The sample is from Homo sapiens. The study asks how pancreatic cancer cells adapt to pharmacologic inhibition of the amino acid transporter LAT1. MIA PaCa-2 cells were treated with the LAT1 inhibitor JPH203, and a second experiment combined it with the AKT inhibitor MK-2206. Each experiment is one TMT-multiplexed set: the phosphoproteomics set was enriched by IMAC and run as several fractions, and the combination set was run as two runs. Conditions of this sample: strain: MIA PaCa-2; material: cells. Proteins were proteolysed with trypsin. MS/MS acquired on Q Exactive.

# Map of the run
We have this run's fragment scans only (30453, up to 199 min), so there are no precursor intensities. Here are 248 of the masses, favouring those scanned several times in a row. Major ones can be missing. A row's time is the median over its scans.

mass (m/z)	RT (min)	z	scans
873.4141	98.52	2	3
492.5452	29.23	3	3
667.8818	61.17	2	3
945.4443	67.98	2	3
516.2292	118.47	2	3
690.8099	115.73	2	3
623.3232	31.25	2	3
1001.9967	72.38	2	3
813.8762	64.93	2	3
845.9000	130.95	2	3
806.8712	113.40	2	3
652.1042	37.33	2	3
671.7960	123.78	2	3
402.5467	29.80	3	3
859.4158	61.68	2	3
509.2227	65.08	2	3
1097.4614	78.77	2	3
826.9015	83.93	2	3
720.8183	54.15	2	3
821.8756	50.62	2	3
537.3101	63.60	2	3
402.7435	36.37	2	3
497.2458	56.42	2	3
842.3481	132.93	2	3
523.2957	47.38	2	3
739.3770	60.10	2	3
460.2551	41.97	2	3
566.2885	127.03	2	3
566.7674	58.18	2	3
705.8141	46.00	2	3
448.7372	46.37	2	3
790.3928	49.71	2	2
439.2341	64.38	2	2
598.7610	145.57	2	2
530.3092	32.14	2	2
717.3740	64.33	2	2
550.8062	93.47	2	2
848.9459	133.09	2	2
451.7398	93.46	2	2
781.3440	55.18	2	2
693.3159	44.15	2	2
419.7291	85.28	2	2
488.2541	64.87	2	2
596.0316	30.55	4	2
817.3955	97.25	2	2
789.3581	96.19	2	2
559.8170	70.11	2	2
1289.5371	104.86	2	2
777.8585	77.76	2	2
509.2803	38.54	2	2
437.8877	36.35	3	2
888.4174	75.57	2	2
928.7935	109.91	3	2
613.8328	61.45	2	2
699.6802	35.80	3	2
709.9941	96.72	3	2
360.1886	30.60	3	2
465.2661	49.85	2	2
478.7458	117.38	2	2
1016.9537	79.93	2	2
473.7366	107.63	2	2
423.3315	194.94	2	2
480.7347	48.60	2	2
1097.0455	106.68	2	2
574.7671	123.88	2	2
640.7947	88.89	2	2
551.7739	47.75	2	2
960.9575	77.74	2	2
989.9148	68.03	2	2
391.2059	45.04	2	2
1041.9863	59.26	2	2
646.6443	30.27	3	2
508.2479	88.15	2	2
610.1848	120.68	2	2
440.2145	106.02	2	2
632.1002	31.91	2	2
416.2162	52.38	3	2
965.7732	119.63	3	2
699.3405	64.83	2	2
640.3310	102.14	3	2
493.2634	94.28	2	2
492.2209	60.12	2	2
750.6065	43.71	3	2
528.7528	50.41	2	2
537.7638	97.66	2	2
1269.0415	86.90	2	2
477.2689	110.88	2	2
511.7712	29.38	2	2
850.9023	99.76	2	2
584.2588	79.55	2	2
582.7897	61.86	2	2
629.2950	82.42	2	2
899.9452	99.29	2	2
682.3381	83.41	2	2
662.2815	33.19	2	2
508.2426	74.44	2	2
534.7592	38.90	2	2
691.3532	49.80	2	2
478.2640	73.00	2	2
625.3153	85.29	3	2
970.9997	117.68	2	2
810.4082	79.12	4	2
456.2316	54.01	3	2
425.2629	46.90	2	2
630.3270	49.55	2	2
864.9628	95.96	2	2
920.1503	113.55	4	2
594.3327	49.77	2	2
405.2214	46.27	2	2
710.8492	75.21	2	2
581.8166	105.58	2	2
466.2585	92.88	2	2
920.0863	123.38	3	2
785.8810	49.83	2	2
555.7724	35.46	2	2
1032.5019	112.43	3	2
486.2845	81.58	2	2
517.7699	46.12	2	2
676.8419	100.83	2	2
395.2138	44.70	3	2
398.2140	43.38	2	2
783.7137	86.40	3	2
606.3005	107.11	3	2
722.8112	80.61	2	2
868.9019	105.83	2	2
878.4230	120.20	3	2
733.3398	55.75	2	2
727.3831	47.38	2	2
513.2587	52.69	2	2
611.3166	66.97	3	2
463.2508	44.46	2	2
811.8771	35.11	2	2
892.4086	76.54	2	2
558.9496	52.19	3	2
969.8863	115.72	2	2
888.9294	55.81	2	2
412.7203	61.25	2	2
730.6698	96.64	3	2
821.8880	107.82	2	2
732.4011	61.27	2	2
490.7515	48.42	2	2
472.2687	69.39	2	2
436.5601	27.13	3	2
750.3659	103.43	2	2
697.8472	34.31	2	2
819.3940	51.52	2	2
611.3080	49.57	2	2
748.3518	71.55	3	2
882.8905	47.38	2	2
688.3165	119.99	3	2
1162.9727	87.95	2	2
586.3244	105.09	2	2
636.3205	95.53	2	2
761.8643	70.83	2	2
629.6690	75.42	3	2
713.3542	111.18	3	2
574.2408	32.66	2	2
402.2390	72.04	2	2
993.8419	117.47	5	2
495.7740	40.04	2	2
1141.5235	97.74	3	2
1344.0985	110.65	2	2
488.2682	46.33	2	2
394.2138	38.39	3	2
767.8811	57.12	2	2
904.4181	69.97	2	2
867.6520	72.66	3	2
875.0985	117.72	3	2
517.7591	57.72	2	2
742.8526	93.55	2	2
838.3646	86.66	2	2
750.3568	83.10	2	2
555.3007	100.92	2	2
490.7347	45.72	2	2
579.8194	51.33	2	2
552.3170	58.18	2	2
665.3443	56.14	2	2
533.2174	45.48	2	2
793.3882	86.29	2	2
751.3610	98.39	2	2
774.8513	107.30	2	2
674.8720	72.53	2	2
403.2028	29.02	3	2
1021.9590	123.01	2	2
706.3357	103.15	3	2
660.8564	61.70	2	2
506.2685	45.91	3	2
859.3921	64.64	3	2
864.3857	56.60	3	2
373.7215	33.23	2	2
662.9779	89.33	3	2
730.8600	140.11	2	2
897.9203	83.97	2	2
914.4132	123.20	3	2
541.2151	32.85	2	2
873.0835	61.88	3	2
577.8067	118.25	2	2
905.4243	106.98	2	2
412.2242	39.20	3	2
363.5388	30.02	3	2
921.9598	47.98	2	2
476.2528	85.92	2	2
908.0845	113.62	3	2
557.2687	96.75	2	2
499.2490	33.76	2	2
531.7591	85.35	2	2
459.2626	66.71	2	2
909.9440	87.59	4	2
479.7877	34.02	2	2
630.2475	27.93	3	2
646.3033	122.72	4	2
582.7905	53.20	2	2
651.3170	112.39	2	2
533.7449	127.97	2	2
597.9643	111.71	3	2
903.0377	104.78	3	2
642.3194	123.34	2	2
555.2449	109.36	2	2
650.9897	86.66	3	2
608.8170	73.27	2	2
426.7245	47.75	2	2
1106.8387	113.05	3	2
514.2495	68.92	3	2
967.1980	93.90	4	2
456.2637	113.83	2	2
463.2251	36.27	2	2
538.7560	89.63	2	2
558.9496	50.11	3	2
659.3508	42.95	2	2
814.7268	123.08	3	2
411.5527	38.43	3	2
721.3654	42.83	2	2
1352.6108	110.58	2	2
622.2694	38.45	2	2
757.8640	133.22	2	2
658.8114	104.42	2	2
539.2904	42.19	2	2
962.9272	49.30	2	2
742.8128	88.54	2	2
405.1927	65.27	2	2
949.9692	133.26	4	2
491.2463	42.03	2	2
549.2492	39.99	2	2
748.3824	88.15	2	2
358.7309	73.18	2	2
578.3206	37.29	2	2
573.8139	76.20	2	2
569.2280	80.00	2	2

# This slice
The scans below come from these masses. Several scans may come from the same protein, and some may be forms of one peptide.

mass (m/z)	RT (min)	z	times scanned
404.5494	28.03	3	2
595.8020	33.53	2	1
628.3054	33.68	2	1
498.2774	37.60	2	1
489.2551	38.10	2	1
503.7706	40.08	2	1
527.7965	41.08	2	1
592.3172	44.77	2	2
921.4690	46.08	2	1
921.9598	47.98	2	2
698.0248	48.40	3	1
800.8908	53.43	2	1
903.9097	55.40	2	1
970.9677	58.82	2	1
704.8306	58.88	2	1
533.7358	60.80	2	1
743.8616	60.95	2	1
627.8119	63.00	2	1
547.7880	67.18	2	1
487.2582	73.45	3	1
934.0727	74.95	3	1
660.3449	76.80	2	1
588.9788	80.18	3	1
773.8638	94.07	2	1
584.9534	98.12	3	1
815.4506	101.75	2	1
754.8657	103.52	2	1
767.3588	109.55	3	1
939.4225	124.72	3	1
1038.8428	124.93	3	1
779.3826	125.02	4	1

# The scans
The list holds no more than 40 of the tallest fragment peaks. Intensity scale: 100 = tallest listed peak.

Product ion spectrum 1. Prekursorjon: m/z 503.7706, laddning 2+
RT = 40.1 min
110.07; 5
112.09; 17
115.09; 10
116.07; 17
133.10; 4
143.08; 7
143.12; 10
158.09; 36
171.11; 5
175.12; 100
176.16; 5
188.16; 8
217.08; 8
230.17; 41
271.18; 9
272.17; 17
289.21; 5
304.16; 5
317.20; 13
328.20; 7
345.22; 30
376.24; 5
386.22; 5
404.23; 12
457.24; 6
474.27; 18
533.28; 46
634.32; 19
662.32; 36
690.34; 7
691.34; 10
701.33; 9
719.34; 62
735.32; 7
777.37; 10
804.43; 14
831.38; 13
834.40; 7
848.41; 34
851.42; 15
Peak annotations: [(175.12, "y1 +R"), (345.22, "y3 +AV"), (474.27, "y4 +E"), (690.34, "y6 +SE"), (317.20, "b1 +(+229.16)-S"), (404.23, "b2 +S"), (533.28, "b3 +E"), (662.32, "b4 +E"), (158.09, "y1-NH3"), (328.20, "y3-NH3"), (457.24, "y4-NH3"), (386.22, "b2-H2O"), (289.21, "a1"), (376.24, "a2"), (634.32, "a4"), (143.12, "internal-AV-CO"), (171.11, "internal-AV"), (217.08, "internal-SE"), (112.09, "R-NH3 immonium"), (230.17, "intact tag")]
First choice: (+229.16)-SSEEAVR
Reliability: medium, 75%

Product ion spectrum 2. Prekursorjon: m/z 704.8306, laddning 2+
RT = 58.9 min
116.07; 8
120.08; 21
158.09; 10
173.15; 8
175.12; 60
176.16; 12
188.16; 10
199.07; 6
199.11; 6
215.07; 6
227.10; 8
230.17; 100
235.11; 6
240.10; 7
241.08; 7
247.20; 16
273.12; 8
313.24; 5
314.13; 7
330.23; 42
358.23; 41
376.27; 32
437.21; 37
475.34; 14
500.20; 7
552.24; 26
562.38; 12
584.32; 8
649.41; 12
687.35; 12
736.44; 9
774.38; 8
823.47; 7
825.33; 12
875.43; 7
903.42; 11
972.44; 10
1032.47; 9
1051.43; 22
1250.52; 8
Peak annotations: [(175.12, "y1 +R"), (437.21, "y3 +FD"), (552.24, "y4 +D"), (825.33, "y7 +SAD"), (1051.43, "y9 +PE"), (358.23, "b1 +(+229.16)-Q"), (584.32, "b3 +PE"), (972.44, "b7"), (158.09, "y1-NH3"), (273.12, "y2-NH3"), (330.23, "a1"), (199.11, "internal-PE-CO"), (227.10, "internal-PE"), (314.13, "internal-PES"), (500.20, "internal-PESAD"), (120.08, "F immonium"), (230.17, "intact tag")]
First choice: (+229.16)-QPESADDFDR
Reliability: high, 99%

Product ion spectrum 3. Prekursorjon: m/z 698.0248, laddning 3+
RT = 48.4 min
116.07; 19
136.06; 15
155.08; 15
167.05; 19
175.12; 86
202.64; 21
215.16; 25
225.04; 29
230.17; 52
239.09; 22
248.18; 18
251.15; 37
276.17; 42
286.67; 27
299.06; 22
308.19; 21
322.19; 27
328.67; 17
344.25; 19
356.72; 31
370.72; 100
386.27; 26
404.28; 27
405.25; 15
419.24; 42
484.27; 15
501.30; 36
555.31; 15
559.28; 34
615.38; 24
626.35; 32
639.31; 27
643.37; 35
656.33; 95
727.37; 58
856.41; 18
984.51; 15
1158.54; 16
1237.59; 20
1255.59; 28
Peak annotations: [(175.12, "y1 +R"), (276.17, "y2 +T"), (559.28, "y5 +PGE"), (656.33, "y6 +P"), (328.67, "y6 2+"), (727.37, "y7 +A"), (856.41, "y8 +E"), (1158.54, "y11 +SNT"), (1255.59, "y12 +P"), (386.27, "b1 +(+229.16)-R"), (501.30, "b2 +N(+0.98)"), (251.15, "b2 2+"), (286.67, "b3 2+ +A"), (643.37, "b4 +A"), (322.19, "b4 2+"), (370.72, "b5 2+ +P"), (419.24, "b6 2+ +P"), (639.31, "y6-NH3"), (484.27, "b2-NH3"), (555.31, "b3-NH3"), (626.35, "b4-NH3"), (615.38, "a4"), (155.08, "internal-PG"), (230.17, "intact tag")]
First choice: (+229.16)-RN(+0.98)AAPPPSNTEAPPGETR
Reliability: high, 99%

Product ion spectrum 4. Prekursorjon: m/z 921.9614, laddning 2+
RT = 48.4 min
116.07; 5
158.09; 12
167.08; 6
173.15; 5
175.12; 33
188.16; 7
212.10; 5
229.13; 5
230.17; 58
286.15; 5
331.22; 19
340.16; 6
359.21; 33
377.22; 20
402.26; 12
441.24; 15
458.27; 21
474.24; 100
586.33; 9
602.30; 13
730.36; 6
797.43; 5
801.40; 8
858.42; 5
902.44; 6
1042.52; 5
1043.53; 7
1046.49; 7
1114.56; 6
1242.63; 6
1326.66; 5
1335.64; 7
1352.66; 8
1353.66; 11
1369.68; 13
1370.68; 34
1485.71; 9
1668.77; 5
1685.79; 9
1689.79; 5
Peak annotations: [(175.12, "y1 +R"), (458.27, "y4 +PSV"), (586.33, "y5 +Q"), (797.43, "y7 +PN"), (1042.52, "y10 +TSG"), (1369.68, "y13 +QQA"), (359.21, "b1 +(+229.16)-E"), (474.24, "b2 +N(+0.98)"), (602.30, "b3 +Q"), (730.36, "b4 +Q"), (801.40, "b5 +A"), (902.44, "b6 +T"), (1046.49, "b8 +SG"), (158.09, "y1-NH3"), (441.24, "y4-NH3"), (1352.66, "y13-NH3"), (331.22, "a1"), (212.10, "internal-PN"), (340.16, "internal-PNQ"), (230.17, "intact tag"), (1353.66, "y13-NH3 isotope")]
First choice: (+229.16)-EN(+0.98)QQATSGPNQPSVR
Reliability: high, 99%

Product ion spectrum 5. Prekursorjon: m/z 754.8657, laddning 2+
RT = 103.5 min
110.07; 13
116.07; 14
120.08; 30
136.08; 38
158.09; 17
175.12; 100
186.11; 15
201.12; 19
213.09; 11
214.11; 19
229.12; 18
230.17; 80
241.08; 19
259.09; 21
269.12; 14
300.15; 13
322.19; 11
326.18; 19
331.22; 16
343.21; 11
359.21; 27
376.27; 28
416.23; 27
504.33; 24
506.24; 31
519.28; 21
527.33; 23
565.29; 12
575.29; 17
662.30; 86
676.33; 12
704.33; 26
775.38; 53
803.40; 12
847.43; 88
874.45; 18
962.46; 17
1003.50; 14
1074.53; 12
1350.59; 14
Peak annotations: no ion series assigned
First choice: unknown

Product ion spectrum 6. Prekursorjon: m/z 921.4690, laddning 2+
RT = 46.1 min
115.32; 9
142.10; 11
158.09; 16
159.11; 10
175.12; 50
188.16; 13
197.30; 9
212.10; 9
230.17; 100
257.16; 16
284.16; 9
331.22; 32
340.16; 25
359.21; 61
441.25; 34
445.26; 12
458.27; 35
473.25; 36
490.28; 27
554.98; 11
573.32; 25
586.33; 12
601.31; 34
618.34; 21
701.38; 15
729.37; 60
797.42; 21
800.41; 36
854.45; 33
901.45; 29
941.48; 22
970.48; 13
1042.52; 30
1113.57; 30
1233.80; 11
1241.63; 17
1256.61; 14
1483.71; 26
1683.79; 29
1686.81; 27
Against scan 4, this peptide measures about 0.98 Da lighter. The peaks in common include scan 4's b1, y1, y4, y5, y7 and y10. Moved by the same mass: that scan's b2 to 473.25, b3 to 601.31, b4 to 729.37, b5 to 800.41, b6 to 901.45.
Peak annotations: [(175.12, "y1 +R"), (458.27, "y4 +PSV"), (586.33, "y5 +Q"), (797.42, "y7 +PN"), (854.45, "y8 +G"), (941.48, "y9 +S"), (1042.52, "y10 +T"), (1113.57, "y11 +A"), (1241.63, "y12 +Q"), (1483.71, "y14 +NQ"), (359.21, "b1 +(+229.16)-E"), (473.25, "b2 +N"), (601.31, "b3 +Q"), (729.37, "b4 +Q"), (800.41, "b5 +A"), (901.45, "b6 +T"), (1256.61, "b10"), (158.09, "y1-NH3"), (257.16, "y2-NH3"), (441.25, "y4-NH3"), (970.48, "b7-H2O"), (331.22, "a1"), (445.26, "a2"), (573.32, "a3"), (701.38, "a4"), (212.10, "internal-PN"), (284.16, "internal-PSV"), (340.16, "internal-PNQ"), (230.17, "intact tag")]
First choice: (+229.16)-ENQQATSGPNQPSVR
Reliability: high, 99%

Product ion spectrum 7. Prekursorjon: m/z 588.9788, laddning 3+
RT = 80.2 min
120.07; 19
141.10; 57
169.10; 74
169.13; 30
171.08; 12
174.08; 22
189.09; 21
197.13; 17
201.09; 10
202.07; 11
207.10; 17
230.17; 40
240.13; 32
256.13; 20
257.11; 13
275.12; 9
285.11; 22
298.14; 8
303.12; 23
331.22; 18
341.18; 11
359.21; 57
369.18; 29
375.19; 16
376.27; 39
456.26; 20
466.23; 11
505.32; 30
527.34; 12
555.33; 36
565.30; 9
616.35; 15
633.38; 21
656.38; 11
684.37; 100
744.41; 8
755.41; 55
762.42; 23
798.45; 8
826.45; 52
Peak annotations: [(120.07, "y1 +T"), (207.10, "y2 +S"), (375.19, "y4 +PA"), (359.21, "b1 +(+229.16)-E"), (456.26, "b2 +P"), (555.33, "b3 +V"), (684.37, "b4 +E"), (755.41, "b5 +A"), (826.45, "b6 +A"), (189.09, "y2-H2O"), (331.22, "a1"), (527.34, "a3"), (656.38, "a4"), (798.45, "a6"), (141.10, "internal-AP-CO"), (169.10, "internal-AP"), (169.13, "internal-PV-CO"), (197.13, "internal-PV"), (201.09, "internal-EA"), (240.13, "internal-AAP"), (256.13, "internal-PAS"), (298.14, "internal-AEP"), (369.18, "internal-EAAP"), (466.23, "internal-PAAEP"), (565.30, "internal-PVEAAP"), (230.17, "intact tag")]
First choice: (+229.16)-EPVEAAPAAEPVPAST
Reliability: high, 99%

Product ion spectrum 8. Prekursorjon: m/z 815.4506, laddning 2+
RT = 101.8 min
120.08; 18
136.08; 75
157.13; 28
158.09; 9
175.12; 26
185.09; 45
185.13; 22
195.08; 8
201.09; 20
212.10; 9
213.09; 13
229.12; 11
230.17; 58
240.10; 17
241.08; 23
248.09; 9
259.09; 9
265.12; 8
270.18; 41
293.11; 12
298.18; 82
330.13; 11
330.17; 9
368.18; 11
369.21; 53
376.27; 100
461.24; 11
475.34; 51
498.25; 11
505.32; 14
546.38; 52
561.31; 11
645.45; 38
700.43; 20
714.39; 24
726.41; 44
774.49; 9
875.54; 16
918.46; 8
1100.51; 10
Peak annotations: [(376.27, "y1 +K(+229.16)"), (475.34, "y2 +V"), (546.38, "y3 +A"), (645.45, "y4 +V"), (774.49, "y5 +E"), (875.54, "y6 +T"), (185.09, "b2 +(+42.01)-AA"), (298.18, "b3 +L"), (369.21, "b4 +A"), (498.25, "b5 +E"), (270.18, "a3"), (157.13, "internal-AL-CO"), (185.13, "internal-AL"), (201.09, "internal-AE"), (229.12, "internal-EV"), (241.08, "internal-EE-H2O"), (259.09, "internal-EE"), (330.13, "internal-AEE"), (330.17, "internal-TEV"), (230.17, "intact tag")]
First choice: (+42.01)-AALAEEQTEVAVK(+229.16)
Reliability: high, 99%

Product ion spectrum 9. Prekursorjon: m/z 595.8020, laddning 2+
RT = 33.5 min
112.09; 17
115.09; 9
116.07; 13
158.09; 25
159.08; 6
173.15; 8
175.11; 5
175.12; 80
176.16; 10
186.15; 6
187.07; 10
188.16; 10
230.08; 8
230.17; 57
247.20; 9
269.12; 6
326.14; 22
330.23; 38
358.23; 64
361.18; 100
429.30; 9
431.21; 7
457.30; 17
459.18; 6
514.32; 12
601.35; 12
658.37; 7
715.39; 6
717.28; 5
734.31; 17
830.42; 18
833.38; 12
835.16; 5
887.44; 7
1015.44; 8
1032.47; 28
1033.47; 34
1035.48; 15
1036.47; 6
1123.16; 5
Peak annotations: [(175.12, "y1 +R"), (361.18, "y3 +GE"), (734.31, "y8"), (833.38, "y9 +V"), (358.23, "b1 +(+229.16)-Q"), (457.30, "b2 +V"), (514.32, "b3 +G"), (601.35, "b4 +S"), (658.37, "b5 +G"), (715.39, "b6 +G"), (830.42, "b7 +D"), (887.44, "b8 +G"), (158.09, "y1-NH3"), (459.18, "y4-NH3"), (717.28, "y8-NH3"), (330.23, "a1"), (429.30, "a2"), (159.08, "internal-GE-CO"), (187.07, "internal-GE"), (230.08, "internal-GGD"), (112.09, "R-NH3 immonium"), (230.17, "intact tag")]
First choice: (+229.16)-QVGSGGDGER
Reliability: high, 99%

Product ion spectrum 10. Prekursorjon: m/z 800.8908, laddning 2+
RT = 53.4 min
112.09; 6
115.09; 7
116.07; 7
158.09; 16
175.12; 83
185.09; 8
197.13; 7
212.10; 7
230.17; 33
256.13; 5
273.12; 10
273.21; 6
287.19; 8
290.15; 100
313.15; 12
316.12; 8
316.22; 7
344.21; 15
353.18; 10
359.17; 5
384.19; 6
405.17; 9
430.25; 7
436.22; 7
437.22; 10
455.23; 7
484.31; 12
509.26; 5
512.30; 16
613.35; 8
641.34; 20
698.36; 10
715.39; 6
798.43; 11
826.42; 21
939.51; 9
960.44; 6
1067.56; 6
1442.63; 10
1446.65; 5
Peak annotations: [(175.12, "y1 +R"), (290.15, "y2 +D"), (405.17, "y3 +N(+0.98)"), (960.44, "y8"), (287.19, "b1 +(+229.16)-G"), (344.21, "b2 +G"), (512.30, "b4 +PA"), (641.34, "b5 +E"), (698.36, "b6 +G"), (826.42, "b7 +Q"), (939.51, "b8 +L"), (1067.56, "b9 +Q"), (158.09, "y1-NH3"), (273.12, "y2-NH3"), (316.22, "a2"), (484.31, "a4"), (613.35, "a5"), (798.43, "a7"), (112.09, "R-NH3 immonium"), (230.17, "intact tag")]
First choice: (+229.16)-GGPAEGQLQEN(+0.98)DR
Reliability: high, 99%

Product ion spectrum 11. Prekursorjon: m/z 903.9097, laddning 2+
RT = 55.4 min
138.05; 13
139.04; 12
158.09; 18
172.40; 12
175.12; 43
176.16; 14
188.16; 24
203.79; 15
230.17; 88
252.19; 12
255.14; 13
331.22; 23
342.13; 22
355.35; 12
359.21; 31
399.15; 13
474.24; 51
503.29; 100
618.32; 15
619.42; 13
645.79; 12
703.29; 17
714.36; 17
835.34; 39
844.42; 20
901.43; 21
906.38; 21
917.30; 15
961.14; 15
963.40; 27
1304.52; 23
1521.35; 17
Peak annotations: [(175.12, "y1 +R"), (503.29, "y4 +IQS"), (618.32, "y5 +D"), (844.42, "y7 +PE"), (901.43, "y8 +G"), (359.21, "b1 +(+229.16)-E"), (474.24, "b2 +D"), (835.34, "b5 +SC(+57.02)N"), (906.38, "b6 +A"), (963.40, "b7 +G"), (1304.52, "b10 +PED"), (158.09, "y1-NH3"), (703.29, "b4-H2O"), (331.22, "a1"), (342.13, "internal-PED"), (399.15, "internal-GPED"), (230.17, "intact tag")]
First choice: (+229.16)-EDSC(+57.02)NAGPEDIQSR
Reliability: high, 99%

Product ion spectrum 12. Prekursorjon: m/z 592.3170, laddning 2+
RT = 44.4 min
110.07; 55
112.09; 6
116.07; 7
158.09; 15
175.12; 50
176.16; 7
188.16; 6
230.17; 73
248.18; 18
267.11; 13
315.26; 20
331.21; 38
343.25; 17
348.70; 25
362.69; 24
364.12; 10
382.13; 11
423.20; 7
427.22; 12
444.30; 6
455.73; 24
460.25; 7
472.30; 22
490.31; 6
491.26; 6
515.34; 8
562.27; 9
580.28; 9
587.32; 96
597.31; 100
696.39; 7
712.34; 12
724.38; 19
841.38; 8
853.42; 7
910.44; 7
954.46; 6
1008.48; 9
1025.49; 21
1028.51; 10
Peak annotations: [(175.12, "y1 +R"), (331.21, "y3 +GV"), (460.25, "y4 +E"), (597.31, "y5 +H"), (712.34, "y6 +N(+0.98)"), (841.38, "y7 +E"), (343.25, "b1 +(+229.16)-I"), (472.30, "b2 +E"), (587.32, "b3 +N(+0.98)"), (724.38, "b4 +H"), (362.69, "b4 2+"), (853.42, "b5 +E"), (427.22, "b5 2+"), (910.44, "b6 +G"), (455.73, "b6 2+"), (158.09, "y1-NH3"), (580.28, "y5-NH3"), (315.26, "a1"), (444.30, "a2"), (696.39, "a4"), (267.11, "internal-HE"), (364.12, "internal-EN(+0.98)H-H2O"), (382.13, "internal-EN(+0.98)H"), (423.20, "internal-HEGV"), (110.07, "H immonium"), (112.09, "R-NH3 immonium"), (230.17, "intact tag")]
First choice: (+229.16)-IEN(+0.98)HEGVR
Reliability: high, 99%

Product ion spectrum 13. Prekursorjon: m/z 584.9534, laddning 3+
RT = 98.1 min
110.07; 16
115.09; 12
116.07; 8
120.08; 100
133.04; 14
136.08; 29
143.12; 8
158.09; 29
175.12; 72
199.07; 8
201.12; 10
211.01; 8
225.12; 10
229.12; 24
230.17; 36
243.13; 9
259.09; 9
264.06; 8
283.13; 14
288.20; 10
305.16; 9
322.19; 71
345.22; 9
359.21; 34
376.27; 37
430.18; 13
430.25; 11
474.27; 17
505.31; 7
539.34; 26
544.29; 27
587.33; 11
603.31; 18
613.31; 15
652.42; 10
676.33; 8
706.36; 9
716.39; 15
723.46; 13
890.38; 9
Peak annotations: [(175.12, "y1 +R"), (345.22, "y3 +AV"), (474.27, "y4 +E"), (603.31, "y5 +E"), (716.39, "y6 +I"), (359.21, "b1 +(+229.16)-E"), (430.25, "b2 +A"), (544.29, "b3 +N"), (890.38, "b6 +C(+57.02)EG"), (158.09, "y1-NH3"), (225.12, "internal-IE-H2O"), (243.13, "internal-IE"), (259.09, "internal-EE"), (120.08, "F immonium"), (133.04, "C(cam) immonium"), (230.17, "intact tag")]
First choice: (+229.16)-EANC(+57.02)EGFIEEAVR
Reliability: high, 99%

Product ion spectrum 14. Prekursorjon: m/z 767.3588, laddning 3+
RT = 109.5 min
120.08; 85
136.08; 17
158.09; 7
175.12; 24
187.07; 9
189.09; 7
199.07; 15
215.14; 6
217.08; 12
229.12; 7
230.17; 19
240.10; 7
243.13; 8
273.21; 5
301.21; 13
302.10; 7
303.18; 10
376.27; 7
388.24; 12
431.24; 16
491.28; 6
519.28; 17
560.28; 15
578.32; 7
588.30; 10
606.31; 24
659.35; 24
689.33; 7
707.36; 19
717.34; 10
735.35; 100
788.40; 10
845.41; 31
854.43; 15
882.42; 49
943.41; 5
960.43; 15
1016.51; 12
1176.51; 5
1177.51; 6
Peak annotations: [(175.12, "y1 +R"), (303.18, "y2 +Q"), (431.24, "y3 +Q"), (560.28, "y4 +E"), (659.35, "y5 +V"), (845.41, "y7 +GE"), (960.43, "y8 +D"), (1176.51, "y10 +SE"), (301.21, "b1 +(+229.16)-A"), (388.24, "b2 +S"), (519.28, "b3 +M"), (606.31, "b4 +S"), (735.35, "b5 +E"), (882.42, "b6 +F"), (158.09, "y1-NH3"), (943.41, "y8-NH3"), (588.30, "b4-H2O"), (717.34, "b5-H2O"), (273.21, "a1"), (491.28, "a3"), (578.32, "a4"), (707.36, "a5"), (854.43, "a6"), (187.07, "internal-GE"), (189.09, "internal-SE-CO"), (199.07, "internal-SE-H2O"), (215.14, "internal-LE-CO"), (217.08, "internal-SE"), (229.12, "internal-EV"), (243.13, "internal-LE"), (302.10, "internal-EDG"), (120.08, "F immonium"), (230.17, "intact tag"), (1177.51, "y10 isotope")]
First choice: (+229.16)-ASMSEFLESEDGEVEQQR
Reliability: high, 99%

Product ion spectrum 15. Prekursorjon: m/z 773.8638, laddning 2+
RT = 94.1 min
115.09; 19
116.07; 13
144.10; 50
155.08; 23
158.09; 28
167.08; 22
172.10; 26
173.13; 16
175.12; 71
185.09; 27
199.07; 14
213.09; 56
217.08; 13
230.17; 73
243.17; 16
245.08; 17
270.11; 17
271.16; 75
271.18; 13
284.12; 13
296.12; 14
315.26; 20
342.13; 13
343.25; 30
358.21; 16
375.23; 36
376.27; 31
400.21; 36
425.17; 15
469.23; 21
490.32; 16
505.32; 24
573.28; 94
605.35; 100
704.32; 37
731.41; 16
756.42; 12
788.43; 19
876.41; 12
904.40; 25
Peak annotations: no ion series assigned
First choice: unassigned

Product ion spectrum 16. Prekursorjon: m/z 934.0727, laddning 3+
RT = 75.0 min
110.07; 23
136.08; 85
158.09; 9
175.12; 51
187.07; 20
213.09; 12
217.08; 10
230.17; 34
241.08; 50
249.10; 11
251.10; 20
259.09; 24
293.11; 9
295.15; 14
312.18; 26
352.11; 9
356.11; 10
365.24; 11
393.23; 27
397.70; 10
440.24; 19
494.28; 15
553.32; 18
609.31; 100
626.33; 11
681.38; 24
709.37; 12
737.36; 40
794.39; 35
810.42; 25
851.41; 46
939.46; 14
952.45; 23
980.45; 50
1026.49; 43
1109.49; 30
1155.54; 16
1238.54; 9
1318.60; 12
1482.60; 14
Peak annotations: [(175.12, "y1 +R"), (312.18, "y2 +H"), (440.24, "y3 +Q"), (553.32, "y4 +L"), (681.38, "y5 +Q"), (810.42, "y6 +E"), (939.46, "y7 +E"), (1026.49, "y8 +S"), (1155.54, "y9 +E"), (1318.60, "y10 +Y"), (393.23, "b1 +(+229.16)-Y"), (494.28, "b2 +T"), (609.31, "b3 +D"), (737.36, "b4 +Q"), (794.39, "b5 +G"), (851.41, "b6 +G"), (980.45, "b7 +E"), (1109.49, "b8 +E"), (1238.54, "b9 +E"), (1482.60, "b11 +ED"), (158.09, "y1-NH3"), (295.15, "y2-NH3"), (365.24, "a1"), (709.37, "a4"), (952.45, "a7"), (187.07, "internal-GE"), (217.08, "internal-TD"), (241.08, "internal-EE-H2O"), (259.09, "internal-EE"), (293.11, "internal-YE"), (110.07, "H immonium"), (136.08, "Y immonium"), (230.17, "intact tag")]
First choice: (+229.16)-YTDQGGEEEEDYESEEQLQHR
Reliability: high, 99%

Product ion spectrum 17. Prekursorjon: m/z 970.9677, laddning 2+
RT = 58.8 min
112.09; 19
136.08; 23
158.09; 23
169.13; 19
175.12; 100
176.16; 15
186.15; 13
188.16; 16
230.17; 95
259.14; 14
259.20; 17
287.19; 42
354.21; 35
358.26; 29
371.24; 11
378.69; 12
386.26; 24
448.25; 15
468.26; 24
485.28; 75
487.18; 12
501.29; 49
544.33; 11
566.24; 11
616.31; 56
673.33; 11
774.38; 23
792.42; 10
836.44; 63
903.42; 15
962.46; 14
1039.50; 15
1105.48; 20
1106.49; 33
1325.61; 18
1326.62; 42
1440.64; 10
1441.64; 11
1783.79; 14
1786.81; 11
Peak annotations: [(175.12, "y1 +R"), (448.25, "y4 +ATT"), (836.44, "y8"), (1325.61, "y13"), (1440.64, "y14 +D"), (287.19, "b1 +(+229.16)-G"), (386.26, "b2 +V"), (501.29, "b3 +D"), (616.31, "b4 +D"), (673.33, "b5 +G"), (774.38, "b6 +T"), (903.42, "b7 +E"), (1105.48, "b9 +SD"), (158.09, "y1-NH3"), (259.14, "y2-NH3"), (259.20, "a1"), (358.26, "a2"), (962.46, "p-NH3 2+"), (112.09, "R-NH3 immonium"), (230.17, "intact tag"), (1441.64, "y14 isotope")]
First choice: (+229.16)-GVDDGTESDTSVTATTR
Reliability: high, 99%

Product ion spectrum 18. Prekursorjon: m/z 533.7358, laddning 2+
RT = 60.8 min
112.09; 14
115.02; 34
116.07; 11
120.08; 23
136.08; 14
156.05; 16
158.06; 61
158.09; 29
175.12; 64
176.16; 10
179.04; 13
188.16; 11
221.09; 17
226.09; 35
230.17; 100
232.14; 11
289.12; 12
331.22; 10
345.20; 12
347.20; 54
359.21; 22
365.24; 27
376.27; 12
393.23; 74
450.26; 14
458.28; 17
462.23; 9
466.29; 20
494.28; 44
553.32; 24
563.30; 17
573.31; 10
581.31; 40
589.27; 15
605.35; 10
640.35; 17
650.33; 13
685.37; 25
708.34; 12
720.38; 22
Peak annotations: no ion series assigned
First choice: unidentified

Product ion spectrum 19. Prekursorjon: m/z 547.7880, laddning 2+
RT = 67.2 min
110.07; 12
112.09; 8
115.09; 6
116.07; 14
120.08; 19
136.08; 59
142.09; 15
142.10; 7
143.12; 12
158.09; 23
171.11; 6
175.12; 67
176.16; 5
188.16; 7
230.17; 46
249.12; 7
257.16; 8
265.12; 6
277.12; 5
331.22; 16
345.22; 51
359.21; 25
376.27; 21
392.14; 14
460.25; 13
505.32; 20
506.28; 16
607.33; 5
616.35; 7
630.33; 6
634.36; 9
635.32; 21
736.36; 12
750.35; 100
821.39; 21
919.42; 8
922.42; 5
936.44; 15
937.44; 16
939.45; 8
Peak annotations: [(175.12, "y1 +R"), (345.22, "y3 +AV"), (460.25, "y4 +D"), (736.36, "y6 +FE"), (359.21, "b1 +(+229.16)-E"), (506.28, "b2 +F"), (635.32, "b3 +E"), (750.35, "b4 +D"), (821.39, "b5 +A"), (158.09, "y1-NH3"), (257.16, "y2-NH3"), (331.22, "a1"), (607.33, "a3"), (143.12, "internal-AV-CO"), (171.11, "internal-AV"), (249.12, "internal-FE-CO"), (277.12, "internal-FE"), (392.14, "internal-FED"), (112.09, "R-NH3 immonium"), (120.08, "F immonium"), (230.17, "intact tag")]
First choice: (+229.16)-EFEDAVR
Reliability: high, 99%

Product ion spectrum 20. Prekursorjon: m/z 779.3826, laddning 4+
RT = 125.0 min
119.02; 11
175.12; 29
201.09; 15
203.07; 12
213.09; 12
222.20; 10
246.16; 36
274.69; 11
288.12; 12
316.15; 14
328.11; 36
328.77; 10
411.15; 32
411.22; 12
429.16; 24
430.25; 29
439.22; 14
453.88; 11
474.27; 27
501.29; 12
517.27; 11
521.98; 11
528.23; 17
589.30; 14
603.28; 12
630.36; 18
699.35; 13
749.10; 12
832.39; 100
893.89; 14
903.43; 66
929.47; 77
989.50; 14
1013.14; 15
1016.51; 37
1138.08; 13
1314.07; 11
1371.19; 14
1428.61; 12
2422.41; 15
Peak annotations: [(175.12, "y1 +R"), (246.16, "y2 +A"), (517.27, "y5 +AAE"), (630.36, "y6 +I"), (929.47, "y9 +PSD"), (430.25, "b2 +(+229.16)-AE"), (501.29, "b3 +A"), (832.39, "b6 +ESD"), (903.43, "b7 +A"), (1016.51, "b8 +L"), (699.35, "b5-H2O"), (201.09, "internal-EA"), (203.07, "internal-SD"), (213.09, "internal-PD"), (288.12, "internal-AES"), (316.15, "internal-DTV"), (328.11, "internal-PDD"), (411.22, "internal-EALP"), (429.16, "internal-PDDT"), (528.23, "internal-PDDTV")]
First choice: (+229.16)-AEAESDALPDDTVIESEALPSDIAAEAR
Reliability: fairly high, 90%

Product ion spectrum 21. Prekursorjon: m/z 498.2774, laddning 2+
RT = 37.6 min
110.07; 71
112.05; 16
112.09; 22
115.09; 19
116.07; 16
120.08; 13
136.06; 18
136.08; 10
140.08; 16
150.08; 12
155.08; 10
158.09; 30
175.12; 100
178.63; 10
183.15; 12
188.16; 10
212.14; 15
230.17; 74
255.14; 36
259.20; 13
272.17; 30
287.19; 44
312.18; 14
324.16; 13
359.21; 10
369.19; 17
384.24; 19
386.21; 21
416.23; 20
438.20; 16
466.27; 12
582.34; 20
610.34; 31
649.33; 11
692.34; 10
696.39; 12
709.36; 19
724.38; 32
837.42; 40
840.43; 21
Peak annotations: [(175.12, "y1 +R"), (272.17, "y2 +P"), (386.21, "y3 +N"), (709.36, "y6 +PPE"), (287.19, "b1 +(+229.16)-G"), (384.24, "b2 +P"), (610.34, "b4 +PE"), (724.38, "b5 +N"), (158.09, "y1-NH3"), (255.14, "y2-NH3"), (369.19, "y3-NH3"), (692.34, "y6-NH3"), (259.20, "a1"), (582.34, "a4"), (696.39, "a5"), (324.16, "internal-PPE"), (438.20, "internal-PPEN"), (112.09, "R-NH3 immonium"), (230.17, "intact tag")]
First choice: (+229.16)-GPPENPR
Reliability: high, 99%

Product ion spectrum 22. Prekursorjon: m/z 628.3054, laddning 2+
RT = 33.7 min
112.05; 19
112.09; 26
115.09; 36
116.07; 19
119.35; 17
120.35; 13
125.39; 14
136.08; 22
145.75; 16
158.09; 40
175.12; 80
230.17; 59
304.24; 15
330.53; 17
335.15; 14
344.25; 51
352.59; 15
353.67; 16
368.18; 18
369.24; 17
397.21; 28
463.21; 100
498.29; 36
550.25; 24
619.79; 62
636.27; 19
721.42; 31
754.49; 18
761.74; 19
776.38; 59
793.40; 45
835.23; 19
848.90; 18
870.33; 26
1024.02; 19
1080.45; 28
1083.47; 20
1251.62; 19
Peak annotations: [(175.12, "y1 +R"), (335.15, "y2 +C(+57.02)"), (463.21, "y3 +Q"), (870.33, "y6 +EYD"), (793.40, "b4"), (397.21, "b4 2+"), (158.09, "y1-NH3"), (498.29, "b2-NH3"), (776.38, "b4-NH3"), (619.79, "p-NH3 2+"), (112.09, "R-NH3 immonium"), (136.08, "Y immonium"), (230.17, "intact tag")]
First choice: (+229.16)-REYDQC(+57.02)R
Reliability: fairly high, 95%

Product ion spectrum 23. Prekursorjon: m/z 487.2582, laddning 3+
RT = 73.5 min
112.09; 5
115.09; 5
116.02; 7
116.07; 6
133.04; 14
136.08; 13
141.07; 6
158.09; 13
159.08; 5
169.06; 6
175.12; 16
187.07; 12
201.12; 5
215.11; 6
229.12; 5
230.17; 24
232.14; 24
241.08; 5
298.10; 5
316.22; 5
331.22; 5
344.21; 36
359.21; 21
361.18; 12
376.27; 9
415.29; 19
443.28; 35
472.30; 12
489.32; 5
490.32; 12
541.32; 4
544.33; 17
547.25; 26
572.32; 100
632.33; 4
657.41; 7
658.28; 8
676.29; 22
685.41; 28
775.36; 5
Peak annotations: [(175.12, "y1 +R"), (232.14, "y2 +G"), (361.18, "y3 +E"), (547.25, "y5 +GE"), (676.29, "y6 +E"), (775.36, "y7 +V"), (344.21, "b1 +(+229.16)-N"), (443.28, "b2 +V"), (572.32, "b3 +E"), (685.41, "b4 +L"), (158.09, "y1-NH3"), (215.11, "y2-NH3"), (658.28, "y6-H2O"), (316.22, "a1"), (415.29, "a2"), (544.33, "a3"), (657.41, "a4"), (159.08, "internal-EG-CO"), (169.06, "internal-EG-H2O"), (187.07, "internal-EG"), (201.12, "internal-VE-CO"), (229.12, "internal-VE"), (112.09, "R-NH3 immonium"), (230.17, "intact tag")]
First choice: (+229.16)-NVELVEGEEGR
Reliability: high, 99%

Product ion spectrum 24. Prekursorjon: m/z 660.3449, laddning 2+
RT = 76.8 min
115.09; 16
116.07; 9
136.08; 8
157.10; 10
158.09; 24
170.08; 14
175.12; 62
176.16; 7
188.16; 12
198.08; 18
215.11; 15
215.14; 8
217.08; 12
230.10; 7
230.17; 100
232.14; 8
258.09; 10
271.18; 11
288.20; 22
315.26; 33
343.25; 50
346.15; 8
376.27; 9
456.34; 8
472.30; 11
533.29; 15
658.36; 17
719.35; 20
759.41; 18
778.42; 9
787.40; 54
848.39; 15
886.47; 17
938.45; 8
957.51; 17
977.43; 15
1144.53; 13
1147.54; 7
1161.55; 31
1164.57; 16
Peak annotations: [(175.12, "y1 +R"), (232.14, "y2 +G"), (533.29, "y5 +VAM"), (719.35, "y7 +GE"), (848.39, "y8 +E"), (977.43, "y9 +E"), (343.25, "b1 +(+229.16)-L"), (472.30, "b2 +E"), (658.36, "b4 +EG"), (787.40, "b5 +E"), (886.47, "b6 +V"), (957.51, "b7 +A"), (158.09, "y1-NH3"), (215.11, "y2-NH3"), (346.15, "y3-NH3"), (315.26, "a1"), (759.41, "a5"), (230.17, "intact tag")]
First choice: (+229.16)-LEEGEVAMGR
Reliability: high, 99%

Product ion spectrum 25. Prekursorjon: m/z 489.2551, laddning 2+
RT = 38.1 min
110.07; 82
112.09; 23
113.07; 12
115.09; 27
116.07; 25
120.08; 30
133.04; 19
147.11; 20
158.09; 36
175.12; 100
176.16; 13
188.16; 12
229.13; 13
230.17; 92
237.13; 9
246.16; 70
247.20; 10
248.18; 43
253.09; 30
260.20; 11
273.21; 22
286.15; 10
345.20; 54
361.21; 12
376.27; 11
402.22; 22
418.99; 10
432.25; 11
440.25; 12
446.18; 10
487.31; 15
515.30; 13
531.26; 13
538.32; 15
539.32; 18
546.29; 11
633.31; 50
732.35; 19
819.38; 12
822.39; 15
Peak annotations: [(175.12, "y1 +R"), (246.16, "y2 +A"), (361.21, "b1 +(+229.16)-M"), (432.25, "b2 +A"), (546.29, "b3 +N"), (732.35, "b5 +AD"), (158.09, "y1-NH3"), (229.13, "y2-NH3"), (112.09, "R-NH3 immonium"), (230.17, "intact tag")]
First choice: (+229.16)-MANADAR
Reliability: fairly high, 95%

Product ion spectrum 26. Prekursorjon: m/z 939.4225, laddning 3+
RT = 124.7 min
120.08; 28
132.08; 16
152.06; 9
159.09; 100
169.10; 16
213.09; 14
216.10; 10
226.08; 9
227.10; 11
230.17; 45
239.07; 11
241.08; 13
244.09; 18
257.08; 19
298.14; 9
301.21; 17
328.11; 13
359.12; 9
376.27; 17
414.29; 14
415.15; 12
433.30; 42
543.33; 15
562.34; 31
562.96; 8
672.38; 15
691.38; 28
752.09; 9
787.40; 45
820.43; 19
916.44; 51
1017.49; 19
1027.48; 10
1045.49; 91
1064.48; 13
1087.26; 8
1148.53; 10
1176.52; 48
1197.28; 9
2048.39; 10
Peak annotations: [(376.27, "y1 +K(+229.16)"), (433.30, "y2 +G"), (562.34, "y3 +E"), (691.38, "y4 +E"), (820.43, "y5 +E"), (1064.48, "y7 +DE"), (301.21, "b1 +(+229.16)-A"), (414.29, "b2 +L"), (543.33, "b3 +E"), (672.38, "b4 +E"), (787.40, "b5 +D"), (916.44, "b6 +E"), (1045.49, "b7 +E"), (1176.52, "b8 +M"), (1027.48, "b7-H2O"), (1017.49, "a7"), (1148.53, "a8"), (216.10, "internal-NE-CO"), (226.08, "internal-NE-H2O"), (244.09, "internal-NE"), (359.12, "internal-NED"), (120.08, "F immonium"), (159.09, "W immonium"), (230.17, "intact tag")]
First choice: (+229.16)-ALEEDEEMWFNEDEEEEGK(+229.16)
Reliability: high, 99%

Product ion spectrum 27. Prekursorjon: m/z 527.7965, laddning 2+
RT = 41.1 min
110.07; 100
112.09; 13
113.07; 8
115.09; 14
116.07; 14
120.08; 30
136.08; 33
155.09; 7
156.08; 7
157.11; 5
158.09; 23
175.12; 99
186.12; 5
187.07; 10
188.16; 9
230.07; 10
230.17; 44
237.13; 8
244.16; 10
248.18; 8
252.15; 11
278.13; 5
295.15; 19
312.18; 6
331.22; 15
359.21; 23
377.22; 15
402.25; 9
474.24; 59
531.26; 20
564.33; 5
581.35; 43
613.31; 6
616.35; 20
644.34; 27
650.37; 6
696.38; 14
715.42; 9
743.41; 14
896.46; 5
Peak annotations: no ion series assigned
First choice: unknown

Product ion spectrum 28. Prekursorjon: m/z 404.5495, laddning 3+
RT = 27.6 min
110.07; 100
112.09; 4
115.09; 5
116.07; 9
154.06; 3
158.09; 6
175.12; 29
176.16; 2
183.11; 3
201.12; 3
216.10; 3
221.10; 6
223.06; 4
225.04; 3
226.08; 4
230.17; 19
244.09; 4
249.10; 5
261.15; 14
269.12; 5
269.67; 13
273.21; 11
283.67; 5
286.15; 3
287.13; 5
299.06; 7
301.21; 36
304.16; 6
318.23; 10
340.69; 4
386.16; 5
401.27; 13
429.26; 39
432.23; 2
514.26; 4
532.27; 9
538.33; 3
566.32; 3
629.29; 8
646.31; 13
Peak annotations: [(175.12, "y1 +R"), (304.16, "y2 +E"), (532.27, "y4 +EV"), (646.31, "y5 +N"), (301.21, "b1 +(+229.16)-A"), (429.26, "b2 +Q"), (566.32, "b3 +H"), (283.67, "b3 2+"), (340.69, "b4 2+ +N"), (158.09, "y1-NH3"), (286.15, "y2-H2O"), (287.13, "y2-NH3"), (514.26, "y4-H2O"), (629.29, "y5-NH3"), (273.21, "a1"), (401.27, "a2"), (538.33, "a3"), (216.10, "internal-NE-CO"), (226.08, "internal-NE-H2O"), (244.09, "internal-NE"), (110.07, "H immonium"), (112.09, "R-NH3 immonium"), (230.17, "intact tag")]
First choice: (+229.16)-AQHNEVER
Reliability: high, 99%

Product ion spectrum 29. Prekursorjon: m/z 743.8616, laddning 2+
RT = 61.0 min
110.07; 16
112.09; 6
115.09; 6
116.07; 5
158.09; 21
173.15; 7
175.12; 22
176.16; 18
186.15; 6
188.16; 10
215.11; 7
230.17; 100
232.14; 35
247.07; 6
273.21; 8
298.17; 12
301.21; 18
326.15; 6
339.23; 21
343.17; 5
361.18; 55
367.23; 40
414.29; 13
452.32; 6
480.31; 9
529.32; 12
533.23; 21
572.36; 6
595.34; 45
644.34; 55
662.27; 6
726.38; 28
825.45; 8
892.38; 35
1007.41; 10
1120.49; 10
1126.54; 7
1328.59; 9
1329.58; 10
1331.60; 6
Peak annotations: [(175.12, "y1 +R"), (232.14, "y2 +G"), (361.18, "y3 +E"), (533.23, "y5 +GD"), (662.27, "y6 +E"), (892.38, "y8 +MV"), (1007.41, "y9 +D"), (1120.49, "y10 +I"), (367.23, "b1 +(+229.16)-H"), (480.31, "b2 +I"), (595.34, "b3 +D"), (726.38, "b4 +M"), (825.45, "b5 +V"), (1126.54, "b8 +EGD"), (158.09, "y1-NH3"), (215.11, "y2-NH3"), (343.17, "y3-H2O"), (339.23, "a1"), (452.32, "a2"), (247.07, "internal-DM"), (110.07, "H immonium"), (112.09, "R-NH3 immonium"), (230.17, "intact tag")]
First choice: (+229.16)-HIDMVEGDEGR
Reliability: high, 99%

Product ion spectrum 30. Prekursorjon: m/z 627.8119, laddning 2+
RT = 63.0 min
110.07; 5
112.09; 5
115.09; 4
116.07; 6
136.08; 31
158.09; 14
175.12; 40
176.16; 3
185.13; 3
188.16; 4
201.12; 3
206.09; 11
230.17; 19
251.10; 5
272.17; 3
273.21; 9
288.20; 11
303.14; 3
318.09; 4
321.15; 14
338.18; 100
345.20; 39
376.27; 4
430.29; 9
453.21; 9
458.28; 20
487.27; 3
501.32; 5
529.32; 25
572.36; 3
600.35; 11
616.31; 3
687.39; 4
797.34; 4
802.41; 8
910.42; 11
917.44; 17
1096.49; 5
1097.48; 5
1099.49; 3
Peak annotations: [(175.12, "y1 +R"), (338.18, "y2 +Y"), (453.21, "y3 +D"), (797.34, "y7"), (910.42, "y8 +L"), (345.20, "b1 +(+229.16)-D"), (458.28, "b2 +L"), (529.32, "b3 +A"), (600.35, "b4 +A"), (687.39, "b5 +S"), (802.41, "b6 +D"), (917.44, "b7 +D"), (158.09, "y1-NH3"), (321.15, "y2-NH3"), (430.29, "a2"), (501.32, "a3"), (572.36, "a4"), (185.13, "internal-LA"), (318.09, "internal-SDD"), (112.09, "R-NH3 immonium"), (136.08, "Y immonium"), (230.17, "intact tag")]
First choice: (+229.16)-DLAASDDYR
Reliability: high, 99%

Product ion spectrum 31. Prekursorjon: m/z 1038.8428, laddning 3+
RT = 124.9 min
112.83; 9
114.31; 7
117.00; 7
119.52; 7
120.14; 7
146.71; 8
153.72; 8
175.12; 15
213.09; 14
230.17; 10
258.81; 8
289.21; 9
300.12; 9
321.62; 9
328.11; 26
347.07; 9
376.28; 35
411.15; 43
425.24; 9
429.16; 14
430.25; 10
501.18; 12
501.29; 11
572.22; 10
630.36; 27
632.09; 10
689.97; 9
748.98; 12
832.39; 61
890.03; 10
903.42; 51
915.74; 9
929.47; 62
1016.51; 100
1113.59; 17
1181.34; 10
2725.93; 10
The same neutral mass as scan 20, at another charge and at about the same time. The peaks in common include scan 20's b2, b3, b6, b7, b8, y1, y6 and y9.
Peak annotations: [(175.12, "y1 +R"), (630.36, "y6"), (929.47, "y9 +PSD"), (1113.59, "y11 +AL"), (430.25, "b2 +(+229.16)-AE"), (501.29, "b3 +A"), (832.39, "b6 +ESD"), (903.42, "b7 +A"), (1016.51, "b8 +L"), (213.09, "internal-PD"), (300.12, "internal-PSD"), (328.11, "internal-PDD"), (429.16, "internal-PDDT"), (230.17, "intact tag")]
First choice: (+229.16)-AEAESDALPDDTVIESEALPSDIAAEAR
Reliability: fairly high, 90%

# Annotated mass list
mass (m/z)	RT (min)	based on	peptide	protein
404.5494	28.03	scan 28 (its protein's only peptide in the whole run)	(+229.16)-AQHNEVER	USF2 (or a close relative) (rests on one peptide)
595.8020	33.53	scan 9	(+229.16)-QVGSGGDGER	ACBD5
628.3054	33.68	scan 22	(+229.16)-REYDQC(+57.02)R	UBXN1
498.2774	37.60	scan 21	(+229.16)-GPPENPR	CEP131
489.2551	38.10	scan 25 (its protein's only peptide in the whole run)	(+229.16)-MANADAR	PLOD1 (rests on one peptide)
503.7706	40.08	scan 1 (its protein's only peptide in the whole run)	(+229.16)-SSEEAVR (uncertain)	TPPP, if the peptide is right (rests on one peptide)
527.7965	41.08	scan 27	unknown	-
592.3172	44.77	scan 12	(+229.16)-IEN(+0.98)HEGVR	PKM
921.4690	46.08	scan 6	(+229.16)-ENQQATSGPNQPSVR	YBX3
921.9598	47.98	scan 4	(+229.16)-EN(+0.98)QQATSGPNQPSVR	YBX3
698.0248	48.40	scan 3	(+229.16)-RN(+0.98)AAPPPSNTEAPPGETR	DDX24
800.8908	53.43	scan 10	(+229.16)-GGPAEGQLQEN(+0.98)DR	TJP1
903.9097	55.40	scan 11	(+229.16)-EDSC(+57.02)NAGPEDIQSR	MKLN1
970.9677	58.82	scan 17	(+229.16)-GVDDGTESDTSVTATTR	KMT2A
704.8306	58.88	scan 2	(+229.16)-QPESADDFDR	PDCD11
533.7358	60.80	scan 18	unknown	-
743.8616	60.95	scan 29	(+229.16)-HIDMVEGDEGR	HK2
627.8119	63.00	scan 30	(+229.16)-DLAASDDYR	DNTTIP1
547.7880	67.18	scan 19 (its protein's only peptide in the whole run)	(+229.16)-EFEDAVR	EDEM3 (rests on one peptide)
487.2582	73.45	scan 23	(+229.16)-NVELVEGEEGR	HK2
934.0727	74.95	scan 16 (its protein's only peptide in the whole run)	(+229.16)-YTDQGGEEEEDYESEEQLQHR	COQ9 (rests on one peptide)
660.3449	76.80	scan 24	(+229.16)-LEEGEVAMGR	PDCD11
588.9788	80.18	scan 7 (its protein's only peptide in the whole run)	(+229.16)-EPVEAAPAAEPVPAST	CLPP (rests on one peptide)
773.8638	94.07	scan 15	unknown	-
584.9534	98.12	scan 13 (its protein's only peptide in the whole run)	(+229.16)-EANC(+57.02)EGFIEEAVR	KLHL36 (rests on one peptide)
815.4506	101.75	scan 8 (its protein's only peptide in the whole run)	(+42.01)-AALAEEQTEVAVK(+229.16)	TAF5 (rests on one peptide)
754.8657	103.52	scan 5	unknown	-
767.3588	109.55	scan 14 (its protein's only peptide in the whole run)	(+229.16)-ASMSEFLESEDGEVEQQR	SUZ12 (rests on one peptide)
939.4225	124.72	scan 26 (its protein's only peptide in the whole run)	(+229.16)-ALEEDEEMWFNEDEEEEGK(+229.16)	PPP4R3B (rests on one peptide)
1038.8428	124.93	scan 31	(+229.16)-AEAESDALPDDTVIESEALPSDIAAEAR	DDX24
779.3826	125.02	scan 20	(+229.16)-AEAESDALPDDTVIESEALPSDIAAEAR	DDX24

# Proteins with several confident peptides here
- Scans 2 and 24: 2 peptides of Protein RRP5 homolog (PDCD11, Q14690). These scans cover residues 1227-1236 and 1601-1610 of its 1871 residues.
- Scans 3, 20 and 31: 2 peptides of ATP-dependent RNA helicase DDX24 (DDX24, Q9GZR7). These scans cover residues 261-278 and 291-318 of its 859 residues.
- Scans 23 and 29: 2 peptides of Hexokinase-2 (HK2, P52789). These scans cover residues 244-254 and 692-702 of its 917 residues.